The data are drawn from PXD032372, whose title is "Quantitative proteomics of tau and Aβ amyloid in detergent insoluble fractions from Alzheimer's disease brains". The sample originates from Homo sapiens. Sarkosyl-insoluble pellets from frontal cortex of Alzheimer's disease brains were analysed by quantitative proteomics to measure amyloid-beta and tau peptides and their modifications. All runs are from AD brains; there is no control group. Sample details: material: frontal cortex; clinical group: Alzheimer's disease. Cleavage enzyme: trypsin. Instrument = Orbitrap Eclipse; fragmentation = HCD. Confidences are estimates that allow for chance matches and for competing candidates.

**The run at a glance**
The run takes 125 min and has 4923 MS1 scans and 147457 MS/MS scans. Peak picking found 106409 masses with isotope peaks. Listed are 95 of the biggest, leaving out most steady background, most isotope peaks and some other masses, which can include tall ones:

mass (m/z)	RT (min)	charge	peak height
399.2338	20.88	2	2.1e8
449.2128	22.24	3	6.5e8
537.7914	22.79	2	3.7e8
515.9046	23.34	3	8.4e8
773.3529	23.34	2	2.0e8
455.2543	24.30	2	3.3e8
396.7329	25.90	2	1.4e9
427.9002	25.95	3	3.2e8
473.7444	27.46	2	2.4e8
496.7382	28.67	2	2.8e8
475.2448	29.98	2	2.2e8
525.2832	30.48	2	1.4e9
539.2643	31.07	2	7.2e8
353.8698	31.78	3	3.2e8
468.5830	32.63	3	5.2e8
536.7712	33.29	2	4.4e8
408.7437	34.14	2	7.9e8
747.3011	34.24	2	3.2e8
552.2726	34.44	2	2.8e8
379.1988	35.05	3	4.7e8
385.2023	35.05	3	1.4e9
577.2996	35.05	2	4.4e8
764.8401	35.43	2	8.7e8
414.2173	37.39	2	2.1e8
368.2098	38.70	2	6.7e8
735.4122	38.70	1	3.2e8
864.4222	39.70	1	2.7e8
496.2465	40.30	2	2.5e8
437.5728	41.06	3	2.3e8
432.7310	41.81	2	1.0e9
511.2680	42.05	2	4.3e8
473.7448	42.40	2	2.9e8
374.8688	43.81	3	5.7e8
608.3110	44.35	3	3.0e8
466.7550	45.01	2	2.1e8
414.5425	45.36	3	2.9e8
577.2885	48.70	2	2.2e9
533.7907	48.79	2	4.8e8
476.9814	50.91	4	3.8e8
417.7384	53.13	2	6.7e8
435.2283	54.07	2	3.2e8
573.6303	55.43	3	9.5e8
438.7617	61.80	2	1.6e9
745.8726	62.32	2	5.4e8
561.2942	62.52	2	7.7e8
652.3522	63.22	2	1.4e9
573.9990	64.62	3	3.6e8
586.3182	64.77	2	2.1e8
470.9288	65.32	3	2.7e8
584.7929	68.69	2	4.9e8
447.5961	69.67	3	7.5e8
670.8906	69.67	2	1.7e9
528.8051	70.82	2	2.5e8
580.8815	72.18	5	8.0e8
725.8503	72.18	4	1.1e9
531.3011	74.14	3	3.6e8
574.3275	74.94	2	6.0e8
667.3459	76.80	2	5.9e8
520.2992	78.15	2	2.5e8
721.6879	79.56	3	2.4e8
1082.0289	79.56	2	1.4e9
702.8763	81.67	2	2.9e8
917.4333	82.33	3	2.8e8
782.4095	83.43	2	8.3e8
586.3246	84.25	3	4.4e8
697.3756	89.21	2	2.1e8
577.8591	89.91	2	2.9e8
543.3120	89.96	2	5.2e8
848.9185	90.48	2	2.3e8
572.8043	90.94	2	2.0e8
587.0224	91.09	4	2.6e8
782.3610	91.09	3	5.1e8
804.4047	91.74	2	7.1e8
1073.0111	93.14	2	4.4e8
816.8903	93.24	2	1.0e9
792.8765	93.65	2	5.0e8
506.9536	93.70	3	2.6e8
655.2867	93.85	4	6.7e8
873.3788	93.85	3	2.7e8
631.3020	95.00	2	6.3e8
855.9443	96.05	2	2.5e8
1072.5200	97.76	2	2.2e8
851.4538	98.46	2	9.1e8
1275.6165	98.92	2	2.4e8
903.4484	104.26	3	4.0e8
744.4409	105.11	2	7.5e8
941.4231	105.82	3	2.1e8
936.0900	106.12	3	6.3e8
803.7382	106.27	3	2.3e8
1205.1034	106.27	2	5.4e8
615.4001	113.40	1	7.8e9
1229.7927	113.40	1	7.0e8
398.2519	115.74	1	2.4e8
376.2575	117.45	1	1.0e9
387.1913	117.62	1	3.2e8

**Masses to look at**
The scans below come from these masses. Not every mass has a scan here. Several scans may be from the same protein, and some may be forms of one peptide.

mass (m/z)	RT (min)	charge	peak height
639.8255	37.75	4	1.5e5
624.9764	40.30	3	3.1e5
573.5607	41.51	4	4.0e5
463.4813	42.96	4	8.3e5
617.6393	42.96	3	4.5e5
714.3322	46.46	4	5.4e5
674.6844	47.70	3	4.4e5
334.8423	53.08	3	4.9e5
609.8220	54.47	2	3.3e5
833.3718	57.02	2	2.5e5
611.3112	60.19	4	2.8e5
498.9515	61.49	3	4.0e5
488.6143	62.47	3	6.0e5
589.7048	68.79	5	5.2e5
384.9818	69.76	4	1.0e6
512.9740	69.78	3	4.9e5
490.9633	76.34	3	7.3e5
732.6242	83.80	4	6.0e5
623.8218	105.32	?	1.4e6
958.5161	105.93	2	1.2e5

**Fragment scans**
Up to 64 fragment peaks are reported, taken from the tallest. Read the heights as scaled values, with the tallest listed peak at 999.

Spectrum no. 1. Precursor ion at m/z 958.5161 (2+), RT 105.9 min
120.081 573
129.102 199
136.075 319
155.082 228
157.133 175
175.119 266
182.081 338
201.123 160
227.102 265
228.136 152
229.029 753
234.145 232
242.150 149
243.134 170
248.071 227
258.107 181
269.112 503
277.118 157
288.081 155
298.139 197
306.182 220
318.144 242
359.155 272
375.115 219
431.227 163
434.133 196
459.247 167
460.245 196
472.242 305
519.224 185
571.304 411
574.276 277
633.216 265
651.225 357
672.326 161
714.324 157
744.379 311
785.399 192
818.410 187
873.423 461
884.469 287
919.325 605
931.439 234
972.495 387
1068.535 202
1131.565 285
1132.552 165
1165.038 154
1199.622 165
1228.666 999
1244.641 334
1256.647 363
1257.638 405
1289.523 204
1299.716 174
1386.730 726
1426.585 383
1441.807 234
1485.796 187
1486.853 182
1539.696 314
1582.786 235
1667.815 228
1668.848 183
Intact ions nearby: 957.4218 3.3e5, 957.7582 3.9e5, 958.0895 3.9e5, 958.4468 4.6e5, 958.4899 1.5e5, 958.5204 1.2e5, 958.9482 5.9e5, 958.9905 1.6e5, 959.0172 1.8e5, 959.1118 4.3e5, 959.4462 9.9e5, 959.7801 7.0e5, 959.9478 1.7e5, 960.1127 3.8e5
Sequences that fit:
1. GPYLVSAPLSTIINWER, 90%
Explained peaks:
m/z 136.075: imm(Y)
m/z 155.082: b2
m/z 175.119: y1
m/z 318.144: b3
m/z 431.227: b4
m/z 1228.666: y10
m/z 1299.716: y11
m/z 1386.730: y12
m/z 1485.796: y13

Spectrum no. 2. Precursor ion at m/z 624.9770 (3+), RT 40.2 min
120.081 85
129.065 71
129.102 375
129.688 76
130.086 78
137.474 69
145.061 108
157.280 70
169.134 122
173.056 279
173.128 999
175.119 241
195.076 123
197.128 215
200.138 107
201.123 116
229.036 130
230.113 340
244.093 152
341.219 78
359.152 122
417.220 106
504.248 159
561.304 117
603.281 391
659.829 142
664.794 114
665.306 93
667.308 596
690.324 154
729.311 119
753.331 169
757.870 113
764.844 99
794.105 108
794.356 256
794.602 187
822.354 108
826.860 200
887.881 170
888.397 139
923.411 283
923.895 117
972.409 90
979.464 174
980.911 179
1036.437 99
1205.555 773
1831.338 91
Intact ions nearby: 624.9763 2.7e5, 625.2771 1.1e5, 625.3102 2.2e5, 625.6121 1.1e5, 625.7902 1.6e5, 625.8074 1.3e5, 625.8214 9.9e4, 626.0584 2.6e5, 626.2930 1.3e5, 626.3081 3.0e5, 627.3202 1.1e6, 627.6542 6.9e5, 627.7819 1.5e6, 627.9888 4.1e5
Sequences that fit:
1. TQEPVLPEDTTTEEKR, 90%
Explained peaks:
m/z 175.119: y1
m/z 230.113: b2
m/z 359.152: b3
m/z 561.304: y4
m/z 603.281: y10 2+
m/z 659.829: y11 2+
m/z 979.464: y8
m/z 1205.555: y10

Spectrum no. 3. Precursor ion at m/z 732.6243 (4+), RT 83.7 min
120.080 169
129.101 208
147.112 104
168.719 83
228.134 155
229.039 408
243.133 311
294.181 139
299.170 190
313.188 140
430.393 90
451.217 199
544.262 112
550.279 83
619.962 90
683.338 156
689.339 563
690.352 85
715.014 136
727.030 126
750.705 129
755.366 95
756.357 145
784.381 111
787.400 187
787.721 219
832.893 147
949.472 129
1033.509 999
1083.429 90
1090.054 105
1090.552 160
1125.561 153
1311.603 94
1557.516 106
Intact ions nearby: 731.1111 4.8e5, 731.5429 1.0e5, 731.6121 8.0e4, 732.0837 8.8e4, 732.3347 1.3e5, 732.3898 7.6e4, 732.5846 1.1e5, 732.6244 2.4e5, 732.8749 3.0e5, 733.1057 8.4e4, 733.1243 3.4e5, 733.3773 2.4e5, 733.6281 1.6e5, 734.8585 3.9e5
Sequences that fit:
1. [Gln->pyro-Glu]-QPLEVQALPAALDRVESEDKHESPASK, 90%
Explained peaks:
m/z 129.101: y1-H2O
m/z 147.112: y1
m/z 228.134: internal VQ
m/z 243.133: internal LE
m/z 294.181: a3
m/z 299.170: internal VQA
m/z 313.188: internal QAL
m/z 451.217: b4
m/z 550.279: b5
m/z 689.339: y19 3+
m/z 727.030: y20 3+
m/z 750.705: y21 3+
m/z 755.366: y7
m/z 949.472: y17 2+
m/z 1033.509: y19 2+
m/z 1090.054: y20 2+
m/z 1090.552: y20 2+ isotope
m/z 1125.561: y21 2+

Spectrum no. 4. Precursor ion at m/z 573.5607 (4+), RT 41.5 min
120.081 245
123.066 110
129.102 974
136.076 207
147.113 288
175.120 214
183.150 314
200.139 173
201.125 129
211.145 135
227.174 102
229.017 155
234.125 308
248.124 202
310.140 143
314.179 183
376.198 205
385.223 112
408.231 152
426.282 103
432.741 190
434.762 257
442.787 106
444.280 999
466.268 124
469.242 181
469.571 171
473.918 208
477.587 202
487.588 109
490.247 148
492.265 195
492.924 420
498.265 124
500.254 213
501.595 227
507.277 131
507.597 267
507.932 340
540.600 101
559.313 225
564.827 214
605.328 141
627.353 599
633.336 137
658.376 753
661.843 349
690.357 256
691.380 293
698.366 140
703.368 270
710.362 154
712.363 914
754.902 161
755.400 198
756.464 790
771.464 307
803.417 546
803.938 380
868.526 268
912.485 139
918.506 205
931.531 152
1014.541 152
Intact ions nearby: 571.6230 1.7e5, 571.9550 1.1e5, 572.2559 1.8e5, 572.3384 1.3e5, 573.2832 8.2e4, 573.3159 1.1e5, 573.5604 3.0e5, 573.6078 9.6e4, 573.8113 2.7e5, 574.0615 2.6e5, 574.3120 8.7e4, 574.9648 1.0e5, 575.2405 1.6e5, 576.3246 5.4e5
Sequences that fit:
1. LRDDKQEKPPDTPIVDPTVK, 99%
Explained peaks:
m/z 129.102: y1-H2O
m/z 147.113: y1
m/z 310.140: internal PPD
m/z 385.223: b3
m/z 434.762: y8 2+
m/z 444.280: y4
m/z 498.265: b8-H2O 2+
m/z 500.254: b4
m/z 507.277: b8 2+
m/z 507.597: b13 3+
m/z 507.932: b13 3+ isotope
m/z 559.313: y5
m/z 658.376: y6
m/z 661.843: b11 2+
m/z 703.368: b12-H2O 2+
m/z 712.363: b12 2+
m/z 771.464: y7
m/z 868.526: y8
m/z 1014.541: b18-H2O 2+

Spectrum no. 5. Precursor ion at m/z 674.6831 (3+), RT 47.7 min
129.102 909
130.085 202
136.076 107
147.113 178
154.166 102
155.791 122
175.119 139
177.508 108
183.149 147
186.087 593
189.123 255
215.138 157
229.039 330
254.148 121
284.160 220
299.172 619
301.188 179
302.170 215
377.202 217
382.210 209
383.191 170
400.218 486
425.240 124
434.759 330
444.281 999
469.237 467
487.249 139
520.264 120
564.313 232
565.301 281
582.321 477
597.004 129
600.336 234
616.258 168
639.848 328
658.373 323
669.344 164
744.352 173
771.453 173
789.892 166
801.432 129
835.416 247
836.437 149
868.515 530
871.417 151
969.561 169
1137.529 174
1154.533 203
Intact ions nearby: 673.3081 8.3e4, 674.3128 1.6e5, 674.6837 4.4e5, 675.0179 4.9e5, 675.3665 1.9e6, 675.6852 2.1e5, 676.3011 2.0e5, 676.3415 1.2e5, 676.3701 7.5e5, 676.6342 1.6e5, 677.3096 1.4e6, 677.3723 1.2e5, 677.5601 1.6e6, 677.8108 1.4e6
Compared with scan 4, the neutral mass is about 269.19 Da lighter. Shared peaks include scan 4's y1, y4, y6, y7, y8 and y8 2+.
Sequences that fit:
1. DDKQEKPPDTPIVDPTVK, 90%
Explained peaks:
m/z 129.102: y1-H2O
m/z 130.085: y1-NH3
m/z 147.113: y1
m/z 425.240: internal PIVD
m/z 434.759: y8 2+
m/z 444.281: y4
m/z 582.321: y11-H2O 2+
m/z 616.258: b5
m/z 639.848: y12 2+
m/z 658.373: y6
m/z 744.352: b6
m/z 771.453: y7
m/z 789.892: b14 2+
m/z 868.515: y8
m/z 969.561: y9
m/z 1154.533: b10

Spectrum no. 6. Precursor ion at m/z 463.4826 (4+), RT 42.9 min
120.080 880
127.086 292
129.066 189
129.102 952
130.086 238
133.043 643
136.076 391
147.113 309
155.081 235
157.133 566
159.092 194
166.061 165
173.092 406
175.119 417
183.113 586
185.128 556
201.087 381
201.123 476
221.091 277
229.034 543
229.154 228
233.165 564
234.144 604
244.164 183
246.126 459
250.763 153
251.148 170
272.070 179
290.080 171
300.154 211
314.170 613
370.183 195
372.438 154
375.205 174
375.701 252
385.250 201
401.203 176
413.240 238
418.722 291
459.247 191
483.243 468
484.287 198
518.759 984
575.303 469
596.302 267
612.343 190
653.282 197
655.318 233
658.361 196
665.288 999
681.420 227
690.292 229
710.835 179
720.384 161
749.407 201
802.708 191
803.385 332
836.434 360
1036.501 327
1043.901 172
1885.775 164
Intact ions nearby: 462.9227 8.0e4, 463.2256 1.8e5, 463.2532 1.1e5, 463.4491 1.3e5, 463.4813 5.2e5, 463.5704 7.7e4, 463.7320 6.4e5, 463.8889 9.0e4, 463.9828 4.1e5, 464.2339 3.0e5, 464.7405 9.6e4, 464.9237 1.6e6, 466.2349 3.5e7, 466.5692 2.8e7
Sequences that fit:
1. LAEVEC[Carbamidomethyl]LAESHQHLSK, 99%
Explained peaks:
m/z 129.102: y1-H2O
m/z 130.086: y1-NH3
m/z 133.043: imm(C(cam))
m/z 147.113: y1
m/z 157.133: a2
m/z 185.128: b2
m/z 234.144: y2
m/z 300.154: internal AEV
m/z 314.170: b3
m/z 375.205: y6 2+
m/z 401.203: internal LAES
m/z 413.240: b4
m/z 418.722: y7 2+
m/z 483.243: y8 2+
m/z 484.287: y4
m/z 518.759: y9 2+
m/z 575.303: y10 2+
m/z 612.343: y5
m/z 655.318: y11 2+
m/z 710.835: y12-H2O 2+
m/z 749.407: y6
m/z 836.434: y7

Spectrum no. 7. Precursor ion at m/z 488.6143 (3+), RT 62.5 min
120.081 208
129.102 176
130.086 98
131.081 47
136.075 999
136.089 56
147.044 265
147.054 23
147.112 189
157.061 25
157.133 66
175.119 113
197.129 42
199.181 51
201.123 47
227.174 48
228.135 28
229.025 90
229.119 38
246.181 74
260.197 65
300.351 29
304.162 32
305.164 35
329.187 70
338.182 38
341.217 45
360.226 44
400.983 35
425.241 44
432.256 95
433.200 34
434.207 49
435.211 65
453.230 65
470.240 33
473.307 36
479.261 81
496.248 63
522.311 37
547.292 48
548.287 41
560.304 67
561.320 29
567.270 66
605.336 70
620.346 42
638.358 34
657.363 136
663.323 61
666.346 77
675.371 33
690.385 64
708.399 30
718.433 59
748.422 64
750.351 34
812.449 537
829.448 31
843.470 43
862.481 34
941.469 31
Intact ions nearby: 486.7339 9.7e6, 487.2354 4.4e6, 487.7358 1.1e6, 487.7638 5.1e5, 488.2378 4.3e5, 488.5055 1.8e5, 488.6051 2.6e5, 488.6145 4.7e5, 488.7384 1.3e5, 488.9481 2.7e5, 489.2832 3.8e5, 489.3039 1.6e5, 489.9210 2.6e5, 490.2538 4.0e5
Sequences that fit:
1. ALSIHVSVPQSGLR, 90%
Explained peaks:
m/z 157.133: a2
m/z 175.119: y1
m/z 329.187: y6 2+
m/z 432.256: y4
m/z 522.311: b5
m/z 560.304: y5
m/z 657.363: y6
m/z 690.385: b7-H2O
m/z 708.399: b7
m/z 843.470: y8

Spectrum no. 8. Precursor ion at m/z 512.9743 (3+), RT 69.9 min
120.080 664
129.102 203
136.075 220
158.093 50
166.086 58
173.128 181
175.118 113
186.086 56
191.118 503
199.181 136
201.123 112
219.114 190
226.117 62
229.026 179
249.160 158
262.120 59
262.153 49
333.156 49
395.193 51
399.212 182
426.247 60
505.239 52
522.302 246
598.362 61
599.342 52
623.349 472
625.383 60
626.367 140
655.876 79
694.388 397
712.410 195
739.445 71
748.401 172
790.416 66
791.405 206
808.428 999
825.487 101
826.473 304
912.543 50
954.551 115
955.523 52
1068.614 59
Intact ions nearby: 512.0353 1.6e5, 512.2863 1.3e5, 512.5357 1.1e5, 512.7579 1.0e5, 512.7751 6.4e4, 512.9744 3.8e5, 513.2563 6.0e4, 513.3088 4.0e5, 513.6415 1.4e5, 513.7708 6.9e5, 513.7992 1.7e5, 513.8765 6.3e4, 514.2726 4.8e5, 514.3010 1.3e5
Sequences that fit:
1. ILDKLELSLIHSR, 99%
Explained peaks:
m/z 158.093: y1-NH3
m/z 175.118: y1
m/z 199.181: a2
m/z 262.153: y2
m/z 399.212: y3
m/z 598.362: y10 2+
m/z 625.383: y5
m/z 655.876: y11 2+
m/z 694.388: y6-H2O
m/z 712.410: y6
m/z 825.487: y7
m/z 912.543: b8
m/z 954.551: y8
Likely co-fragmented peptide: AFNATSFLR/2 at m/z 513.77, with b2 219.114, b3 333.156, b5 505.239, y4 522.302, y5 623.349, y7 808.428

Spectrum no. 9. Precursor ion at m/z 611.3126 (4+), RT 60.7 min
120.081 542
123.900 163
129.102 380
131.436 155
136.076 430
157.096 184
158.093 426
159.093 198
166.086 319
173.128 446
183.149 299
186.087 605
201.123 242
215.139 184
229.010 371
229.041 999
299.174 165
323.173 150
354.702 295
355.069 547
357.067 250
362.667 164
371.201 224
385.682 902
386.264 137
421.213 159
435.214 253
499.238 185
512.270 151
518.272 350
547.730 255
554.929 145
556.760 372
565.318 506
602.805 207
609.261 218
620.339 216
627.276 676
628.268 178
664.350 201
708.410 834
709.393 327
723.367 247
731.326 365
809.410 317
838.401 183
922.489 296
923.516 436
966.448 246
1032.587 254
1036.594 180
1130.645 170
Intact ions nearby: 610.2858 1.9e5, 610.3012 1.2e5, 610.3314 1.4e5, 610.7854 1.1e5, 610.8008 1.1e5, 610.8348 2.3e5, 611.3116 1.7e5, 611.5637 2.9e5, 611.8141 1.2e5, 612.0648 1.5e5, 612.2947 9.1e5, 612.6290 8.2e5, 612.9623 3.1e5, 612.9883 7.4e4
Sequences that fit:
1. SHVSSEPYEPISPPQVPVVHEK, 60%
Explained peaks:
m/z 129.102: y1-H2O
m/z 136.076: imm(Y)
m/z 323.173: internal PPQ
m/z 354.702: y6 2+
m/z 362.667: b7 2+
m/z 565.318: y10 2+
m/z 609.261: b6-H2O
m/z 620.339: internal PISPPQ
m/z 627.276: b6
m/z 708.410: y6
m/z 1032.587: y9
Likely co-fragmented peptide: RVDFHDVQDYADNIK/3 at m/z 612.29, with b3 371.201, b4 518.272, y6 723.367, y7 838.401, y8 966.448

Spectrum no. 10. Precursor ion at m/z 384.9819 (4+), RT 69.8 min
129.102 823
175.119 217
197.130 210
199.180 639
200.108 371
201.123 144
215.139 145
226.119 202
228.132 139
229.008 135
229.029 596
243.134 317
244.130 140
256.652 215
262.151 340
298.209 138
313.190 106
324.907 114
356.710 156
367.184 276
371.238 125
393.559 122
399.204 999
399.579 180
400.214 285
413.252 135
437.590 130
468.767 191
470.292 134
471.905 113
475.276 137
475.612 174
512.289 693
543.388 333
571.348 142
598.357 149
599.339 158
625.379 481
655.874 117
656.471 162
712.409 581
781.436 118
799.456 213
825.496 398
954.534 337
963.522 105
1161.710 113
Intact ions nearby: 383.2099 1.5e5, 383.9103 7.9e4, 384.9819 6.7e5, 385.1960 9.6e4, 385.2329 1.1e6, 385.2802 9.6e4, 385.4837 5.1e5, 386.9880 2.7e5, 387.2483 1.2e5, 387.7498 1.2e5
The same neutral mass as scan 8, at another charge and at about the same time. The peaks in common include scan 8's y1, y2, y3, y5, y6, y8, y10 2+ and y11 2+.
Sequences that fit:
1. ILDKLELSLIHSR, 99%
Explained peaks:
m/z 175.119: y1
m/z 199.180: a2
m/z 200.108: y3 2+
m/z 201.123: internal LS
m/z 215.139: internal LE-CO
m/z 243.134: internal LE
m/z 244.130: internal DK
m/z 256.652: y4 2+
m/z 262.151: y2
m/z 313.190: y5 2+
m/z 356.710: b6 2+
m/z 399.204: y3
m/z 413.252: b7 2+
m/z 437.590: y11 3+
m/z 468.767: y8-H2O 2+
m/z 470.292: b4
m/z 475.276: y12 3+
m/z 475.612: y12 3+ isotope
m/z 512.289: y4
m/z 598.357: y10 2+
m/z 625.379: y5
m/z 655.874: y11 2+
m/z 712.409: y6
m/z 825.496: b7
m/z 954.534: y8

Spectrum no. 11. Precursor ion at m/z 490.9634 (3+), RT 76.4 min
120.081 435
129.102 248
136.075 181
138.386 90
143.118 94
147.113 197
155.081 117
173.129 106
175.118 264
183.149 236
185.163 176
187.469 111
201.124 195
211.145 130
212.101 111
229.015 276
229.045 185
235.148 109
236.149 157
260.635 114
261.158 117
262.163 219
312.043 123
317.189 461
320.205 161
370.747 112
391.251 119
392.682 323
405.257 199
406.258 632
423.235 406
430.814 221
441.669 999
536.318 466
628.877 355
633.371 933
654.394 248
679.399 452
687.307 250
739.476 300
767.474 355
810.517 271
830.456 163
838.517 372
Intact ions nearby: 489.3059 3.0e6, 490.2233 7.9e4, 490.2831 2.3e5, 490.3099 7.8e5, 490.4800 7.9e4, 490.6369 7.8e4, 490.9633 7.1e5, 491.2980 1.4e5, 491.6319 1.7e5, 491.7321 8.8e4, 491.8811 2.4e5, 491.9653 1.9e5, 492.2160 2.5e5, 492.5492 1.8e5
Sequences that fit:
1. LTVRPSLAPLFTR, 99%
Explained peaks:
m/z 120.081: imm(F)
m/z 173.129: internal TV-CO
m/z 175.118: y1
m/z 183.149: internal PL-CO
m/z 201.124: internal TV
m/z 211.145: internal PL
m/z 261.158: internal LF
m/z 317.189: y5 2+
m/z 423.235: y3
m/z 536.318: y4
m/z 628.877: y11 2+
m/z 633.371: y5
m/z 654.394: b6
m/z 679.399: y12 2+
m/z 739.476: a7
m/z 767.474: b7
m/z 810.517: a8
m/z 838.517: b8

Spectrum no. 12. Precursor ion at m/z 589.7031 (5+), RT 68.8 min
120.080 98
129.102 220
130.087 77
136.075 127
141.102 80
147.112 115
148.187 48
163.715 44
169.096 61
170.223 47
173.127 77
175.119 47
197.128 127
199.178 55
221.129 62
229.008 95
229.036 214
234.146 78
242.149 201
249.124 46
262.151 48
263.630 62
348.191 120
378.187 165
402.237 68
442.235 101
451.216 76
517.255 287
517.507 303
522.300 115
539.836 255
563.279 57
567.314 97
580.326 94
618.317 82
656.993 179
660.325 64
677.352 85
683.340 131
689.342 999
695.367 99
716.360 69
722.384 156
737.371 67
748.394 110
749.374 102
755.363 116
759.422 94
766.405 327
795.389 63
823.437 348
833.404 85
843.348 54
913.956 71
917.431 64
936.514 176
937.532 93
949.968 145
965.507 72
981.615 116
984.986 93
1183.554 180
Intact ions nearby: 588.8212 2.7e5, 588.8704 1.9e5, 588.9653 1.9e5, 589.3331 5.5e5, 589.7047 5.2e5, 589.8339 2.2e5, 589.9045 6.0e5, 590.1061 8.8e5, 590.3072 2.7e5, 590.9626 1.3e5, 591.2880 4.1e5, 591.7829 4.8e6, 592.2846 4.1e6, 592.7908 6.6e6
Relative to scan 3, the neutral mass is about 17.01 Da heavier. Recurring here: scan 3's y1, y7 and y19 3+.
Sequences that fit:
1. QPLEVQALPAALDRVESEDKHESPASK, 90%
Explained peaks:
m/z 129.102: y1-H2O
m/z 130.087: y1-NH3
m/z 147.112: y1
m/z 234.146: y2
m/z 378.187: y7 2+
m/z 402.237: y4
m/z 442.235: y8 2+
m/z 451.216: b4-NH3
m/z 567.314: b5
m/z 618.317: y6
m/z 656.993: y18 3+
m/z 677.352: b6-H2O
m/z 689.342: y19 3+
m/z 695.367: b6
m/z 737.371: y7-H2O
m/z 748.394: b7-H2O
m/z 749.374: b7-NH3
m/z 755.363: y7
m/z 766.405: b7
m/z 913.956: y16 2+
m/z 965.507: b18-NH3 2+
m/z 984.986: y18 2+

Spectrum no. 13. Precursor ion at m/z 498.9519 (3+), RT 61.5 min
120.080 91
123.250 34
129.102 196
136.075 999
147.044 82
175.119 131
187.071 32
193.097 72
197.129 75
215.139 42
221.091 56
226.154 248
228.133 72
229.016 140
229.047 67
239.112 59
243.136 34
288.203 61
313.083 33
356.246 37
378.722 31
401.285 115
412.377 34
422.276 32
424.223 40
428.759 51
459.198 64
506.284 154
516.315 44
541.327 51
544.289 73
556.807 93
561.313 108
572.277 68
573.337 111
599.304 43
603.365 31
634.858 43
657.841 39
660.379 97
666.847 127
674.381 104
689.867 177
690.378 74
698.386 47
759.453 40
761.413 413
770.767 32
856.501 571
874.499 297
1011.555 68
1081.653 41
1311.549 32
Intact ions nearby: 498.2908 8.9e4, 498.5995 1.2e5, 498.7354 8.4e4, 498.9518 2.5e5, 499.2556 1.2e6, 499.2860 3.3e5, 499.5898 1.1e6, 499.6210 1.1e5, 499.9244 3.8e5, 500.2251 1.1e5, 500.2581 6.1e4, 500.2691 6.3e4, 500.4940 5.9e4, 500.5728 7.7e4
Sequences that fit:
1. VQGEPKPVVSWLR, 99%
Explained peaks:
m/z 175.119: y1
m/z 228.133: b2
m/z 288.203: y2
m/z 422.276: internal PKPV
m/z 428.759: y7 2+
m/z 541.327: y9 2+
m/z 544.289: y4-NH3
m/z 561.313: y4
m/z 660.379: y5
m/z 689.867: y12-NH3 2+
m/z 698.386: y12 2+
m/z 759.453: y6
m/z 856.501: y7
m/z 1081.653: y9

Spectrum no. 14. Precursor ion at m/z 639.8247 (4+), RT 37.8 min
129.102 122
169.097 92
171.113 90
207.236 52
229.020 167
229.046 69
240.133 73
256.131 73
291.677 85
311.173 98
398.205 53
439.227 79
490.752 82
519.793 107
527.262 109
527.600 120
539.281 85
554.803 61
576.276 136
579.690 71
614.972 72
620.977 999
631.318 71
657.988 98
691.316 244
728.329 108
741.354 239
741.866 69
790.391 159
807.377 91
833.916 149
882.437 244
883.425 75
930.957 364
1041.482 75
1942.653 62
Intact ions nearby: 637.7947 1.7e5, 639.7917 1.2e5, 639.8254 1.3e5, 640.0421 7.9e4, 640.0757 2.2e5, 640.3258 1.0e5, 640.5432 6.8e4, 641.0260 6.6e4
Sequences that fit:
1. AVSPAAAQPPSPSSAEKPGDEPGRPR, 90%
Explained peaks:
m/z 169.097: internal PA
m/z 171.113: b2
m/z 240.133: b3-H2O
m/z 256.131: internal SPA
m/z 291.677: y5 2+
m/z 311.173: internal PAAA
m/z 398.205: internal KPGD
m/z 439.227: internal PAAAQ
m/z 490.752: y9 2+
m/z 527.262: y15 3+
m/z 527.600: y15 3+ isotope
m/z 554.803: y10 2+
m/z 620.977: y18 3+
m/z 741.866: y14 2+
m/z 790.391: y15 2+
m/z 833.916: y16 2+
m/z 882.437: y17 2+
m/z 883.425: y8
m/z 930.957: y18 2+

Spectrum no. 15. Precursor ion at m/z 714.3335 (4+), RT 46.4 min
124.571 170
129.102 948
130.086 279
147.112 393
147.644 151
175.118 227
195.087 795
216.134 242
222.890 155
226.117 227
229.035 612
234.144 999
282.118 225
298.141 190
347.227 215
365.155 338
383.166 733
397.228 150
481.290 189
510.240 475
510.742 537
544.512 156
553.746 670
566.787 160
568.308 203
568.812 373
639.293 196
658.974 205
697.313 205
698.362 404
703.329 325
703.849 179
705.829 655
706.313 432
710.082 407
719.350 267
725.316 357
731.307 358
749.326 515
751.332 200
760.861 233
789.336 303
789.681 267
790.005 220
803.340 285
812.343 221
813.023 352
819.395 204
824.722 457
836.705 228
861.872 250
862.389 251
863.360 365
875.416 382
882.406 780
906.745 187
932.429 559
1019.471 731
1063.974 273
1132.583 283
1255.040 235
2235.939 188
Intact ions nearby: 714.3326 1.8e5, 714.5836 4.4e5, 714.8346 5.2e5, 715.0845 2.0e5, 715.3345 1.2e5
Sequences that fit:
1. HGSTPPGDNKDVEDSSVIHYDDAAISK, 99%
Explained peaks:
m/z 129.102: y1-H2O
m/z 130.086: y1-NH3
m/z 147.112: y1
m/z 195.087: b2
m/z 216.134: y2-H2O
m/z 234.144: y2
m/z 282.118: b3
m/z 347.227: y3
m/z 365.155: b4-H2O
m/z 383.166: b4
m/z 510.240: y9 2+
m/z 510.742: y9 2+ isotope
m/z 553.746: b11 2+
m/z 566.787: y10 2+
m/z 710.082: parent-NH3 4+
m/z 719.350: y7
m/z 725.316: b14 2+
m/z 731.307: b8-H2O
m/z 749.326: b8
m/z 760.861: y14 2+
m/z 789.336: b22 3+
m/z 803.340: b16-H2O 2+
m/z 812.343: b16 2+
m/z 813.023: b23 3+
m/z 824.722: y23 3+
m/z 836.705: b24 3+
m/z 861.872: b17 2+
m/z 863.360: b9
m/z 882.406: y8
m/z 932.429: y17 2+
m/z 1019.471: y9

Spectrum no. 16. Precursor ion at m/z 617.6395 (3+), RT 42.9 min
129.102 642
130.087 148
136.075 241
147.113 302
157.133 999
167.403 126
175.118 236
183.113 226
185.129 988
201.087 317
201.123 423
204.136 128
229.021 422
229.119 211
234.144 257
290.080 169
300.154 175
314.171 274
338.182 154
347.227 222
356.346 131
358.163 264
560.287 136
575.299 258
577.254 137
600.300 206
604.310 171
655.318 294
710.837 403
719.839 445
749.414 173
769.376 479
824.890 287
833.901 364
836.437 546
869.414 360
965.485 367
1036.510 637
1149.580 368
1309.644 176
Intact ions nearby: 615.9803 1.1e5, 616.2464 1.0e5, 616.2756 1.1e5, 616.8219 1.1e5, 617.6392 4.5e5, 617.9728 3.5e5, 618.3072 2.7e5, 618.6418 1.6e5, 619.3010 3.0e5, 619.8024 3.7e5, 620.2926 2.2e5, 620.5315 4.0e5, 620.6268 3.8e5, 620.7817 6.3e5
The same neutral mass as scan 6, in a different charge state and at about the same time. Recurring here: scan 6's b2, b3, y1, y2, y6, y7, y10 2+ and y11 2+.
Sequences that fit:
1. LAEVEC[Carbamidomethyl]LAESHQHLSK, 99%
Explained peaks:
m/z 129.102: y1-H2O
m/z 130.087: y1-NH3
m/z 147.113: y1
m/z 157.133: a2
m/z 183.113: internal LS-H2O
m/z 185.129: b2
m/z 201.087: internal AE
m/z 201.123: internal LS
m/z 229.119: internal EV
m/z 234.144: y2
m/z 290.080: internal EC[Carbamidomethyl]
m/z 300.154: internal AEV
m/z 314.171: b3
m/z 338.182: internal HLS
m/z 347.227: y3
m/z 358.163: internal EVE
m/z 575.299: y10 2+
m/z 655.318: y11 2+
m/z 710.837: y12-H2O 2+
m/z 719.839: y12 2+
m/z 749.414: y6
m/z 769.376: y13 2+
m/z 824.890: y14-H2O 2+
m/z 833.901: y14 2+
m/z 836.437: y7
m/z 869.414: y15 2+
m/z 965.485: y8
m/z 1036.510: y9
m/z 1149.580: y10
m/z 1309.644: y11

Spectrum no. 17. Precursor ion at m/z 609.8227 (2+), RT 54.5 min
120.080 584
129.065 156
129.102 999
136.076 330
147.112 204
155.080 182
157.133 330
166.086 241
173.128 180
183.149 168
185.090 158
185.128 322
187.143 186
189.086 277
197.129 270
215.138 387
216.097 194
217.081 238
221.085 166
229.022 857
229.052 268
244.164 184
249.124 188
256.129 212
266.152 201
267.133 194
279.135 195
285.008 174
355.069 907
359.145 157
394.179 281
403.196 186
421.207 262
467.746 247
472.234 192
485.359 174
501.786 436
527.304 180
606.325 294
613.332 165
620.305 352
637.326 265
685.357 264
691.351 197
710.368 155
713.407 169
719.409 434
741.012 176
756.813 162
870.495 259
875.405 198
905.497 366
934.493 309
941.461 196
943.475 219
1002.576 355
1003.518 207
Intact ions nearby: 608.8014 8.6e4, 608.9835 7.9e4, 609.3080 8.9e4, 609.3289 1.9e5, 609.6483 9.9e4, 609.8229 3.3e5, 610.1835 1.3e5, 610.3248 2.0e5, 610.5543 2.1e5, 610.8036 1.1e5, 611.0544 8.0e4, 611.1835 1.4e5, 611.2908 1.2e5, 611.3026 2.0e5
Sequences that fit:
1. SEPSVIIVSC[Carbamidomethyl]K, 99%
Explained peaks:
m/z 129.102: y1-H2O
m/z 147.112: y1
m/z 189.086: a2
m/z 217.081: b2
m/z 394.179: y3
m/z 501.786: y9 2+
m/z 606.325: y5
m/z 719.409: y6
m/z 905.497: y8
m/z 1002.576: y9

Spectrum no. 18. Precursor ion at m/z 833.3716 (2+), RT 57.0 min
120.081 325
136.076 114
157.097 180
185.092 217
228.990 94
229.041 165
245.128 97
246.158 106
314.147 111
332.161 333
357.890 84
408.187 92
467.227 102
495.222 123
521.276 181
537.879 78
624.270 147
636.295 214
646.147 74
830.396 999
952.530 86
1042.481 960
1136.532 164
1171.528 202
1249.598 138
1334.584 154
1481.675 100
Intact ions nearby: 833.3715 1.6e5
Sequences that fit:
1. SPFYEPDPQETEAR, 90%
Explained peaks:
m/z 120.081: imm(F)
m/z 136.076: imm(Y)
m/z 157.097: a2
m/z 185.092: b2
m/z 245.128: internal PF
m/z 246.158: y2
m/z 314.147: b3-H2O
m/z 332.161: b3
m/z 467.227: a4
m/z 495.222: b4
m/z 624.270: b5
m/z 830.396: y7
m/z 1042.481: y9
m/z 1171.528: y10
m/z 1334.584: y11
m/z 1481.675: y12

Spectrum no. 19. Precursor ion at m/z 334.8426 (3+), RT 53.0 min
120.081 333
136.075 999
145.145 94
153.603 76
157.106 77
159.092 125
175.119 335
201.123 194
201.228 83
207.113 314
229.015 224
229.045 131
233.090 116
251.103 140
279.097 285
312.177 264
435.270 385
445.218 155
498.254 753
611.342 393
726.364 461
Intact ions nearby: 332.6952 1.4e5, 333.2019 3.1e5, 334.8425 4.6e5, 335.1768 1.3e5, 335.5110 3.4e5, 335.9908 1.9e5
Sequences that fit:
1. IYDIWHR, 99%
Explained peaks:
m/z 136.075: imm(Y)
m/z 159.092: imm(W)
m/z 175.119: y1
m/z 251.103: internal YD-CO
m/z 279.097: internal YD
m/z 312.177: y2
m/z 445.218: y6 2+
m/z 498.254: y3
m/z 611.342: y4
m/z 726.364: y5

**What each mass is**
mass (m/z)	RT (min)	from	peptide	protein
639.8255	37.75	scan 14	AVSPAAAQPPSPSSAEKPGDEPGRPR	SPEG
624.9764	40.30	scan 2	TQEPVLPEDTTTEEKR	SPEG
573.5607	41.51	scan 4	LRDDKQEKPPDTPIVDPTVK	CHD5
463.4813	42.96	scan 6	LAEVEC[Carbamidomethyl]LAESHQHLSK	CHD5
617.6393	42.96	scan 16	LAEVEC[Carbamidomethyl]LAESHQHLSK	CHD5
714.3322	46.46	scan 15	HGSTPPGDNKDVEDSSVIHYDDAAISK	CHD5
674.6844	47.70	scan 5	DDKQEKPPDTPIVDPTVK	CHD5
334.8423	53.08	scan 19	IYDIWHR	CHD5
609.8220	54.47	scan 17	SEPSVIIVSC[Carbamidomethyl]K	SPEG
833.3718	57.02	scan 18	SPFYEPDPQETEAR	SPEG
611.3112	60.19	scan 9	SHVSSEPYEPISPPQVPVVHEK (uncertain)	NCOR1, if the peptide is right
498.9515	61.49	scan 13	VQGEPKPVVSWLR	SPEG
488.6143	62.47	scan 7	ALSIHVSVPQSGLR	SPEG
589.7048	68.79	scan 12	QPLEVQALPAALDRVESEDKHESPASK	CHD5
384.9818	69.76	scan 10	ILDKLELSLIHSR	CHD5
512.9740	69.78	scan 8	ILDKLELSLIHSR	CHD5
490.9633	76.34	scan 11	LTVRPSLAPLFTR	SPEG
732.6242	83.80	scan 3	[Gln->pyro-Glu]-QPLEVQALPAALDRVESEDKHESPASK	CHD5
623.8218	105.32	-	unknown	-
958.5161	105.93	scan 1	GPYLVSAPLSTIINWER	CHD5

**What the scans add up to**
- Scans 1, 3, 4, 5, 6, 8, 10, 12, 15, 16 and 19: 8 peptides of Chromodomain-helicase-DNA-binding protein 5 (CHD5, Q8TDI0). These scans cover residues 666-685, 750-766, 1238-1264, 1588-1614, 1647-1659, 1732-1738 and 1829-1844 of its 1954 residues.
- Scans 2, 7, 11, 13, 14, 17 and 18: 7 peptides of Striated muscle preferentially expressed protein kinase (SPEG, Q15772). These scans cover residues 267-280, 339-354, 547-572, 892-904, 1056-1068, 2626-2636 and 3159-3172 of its 3267 residues.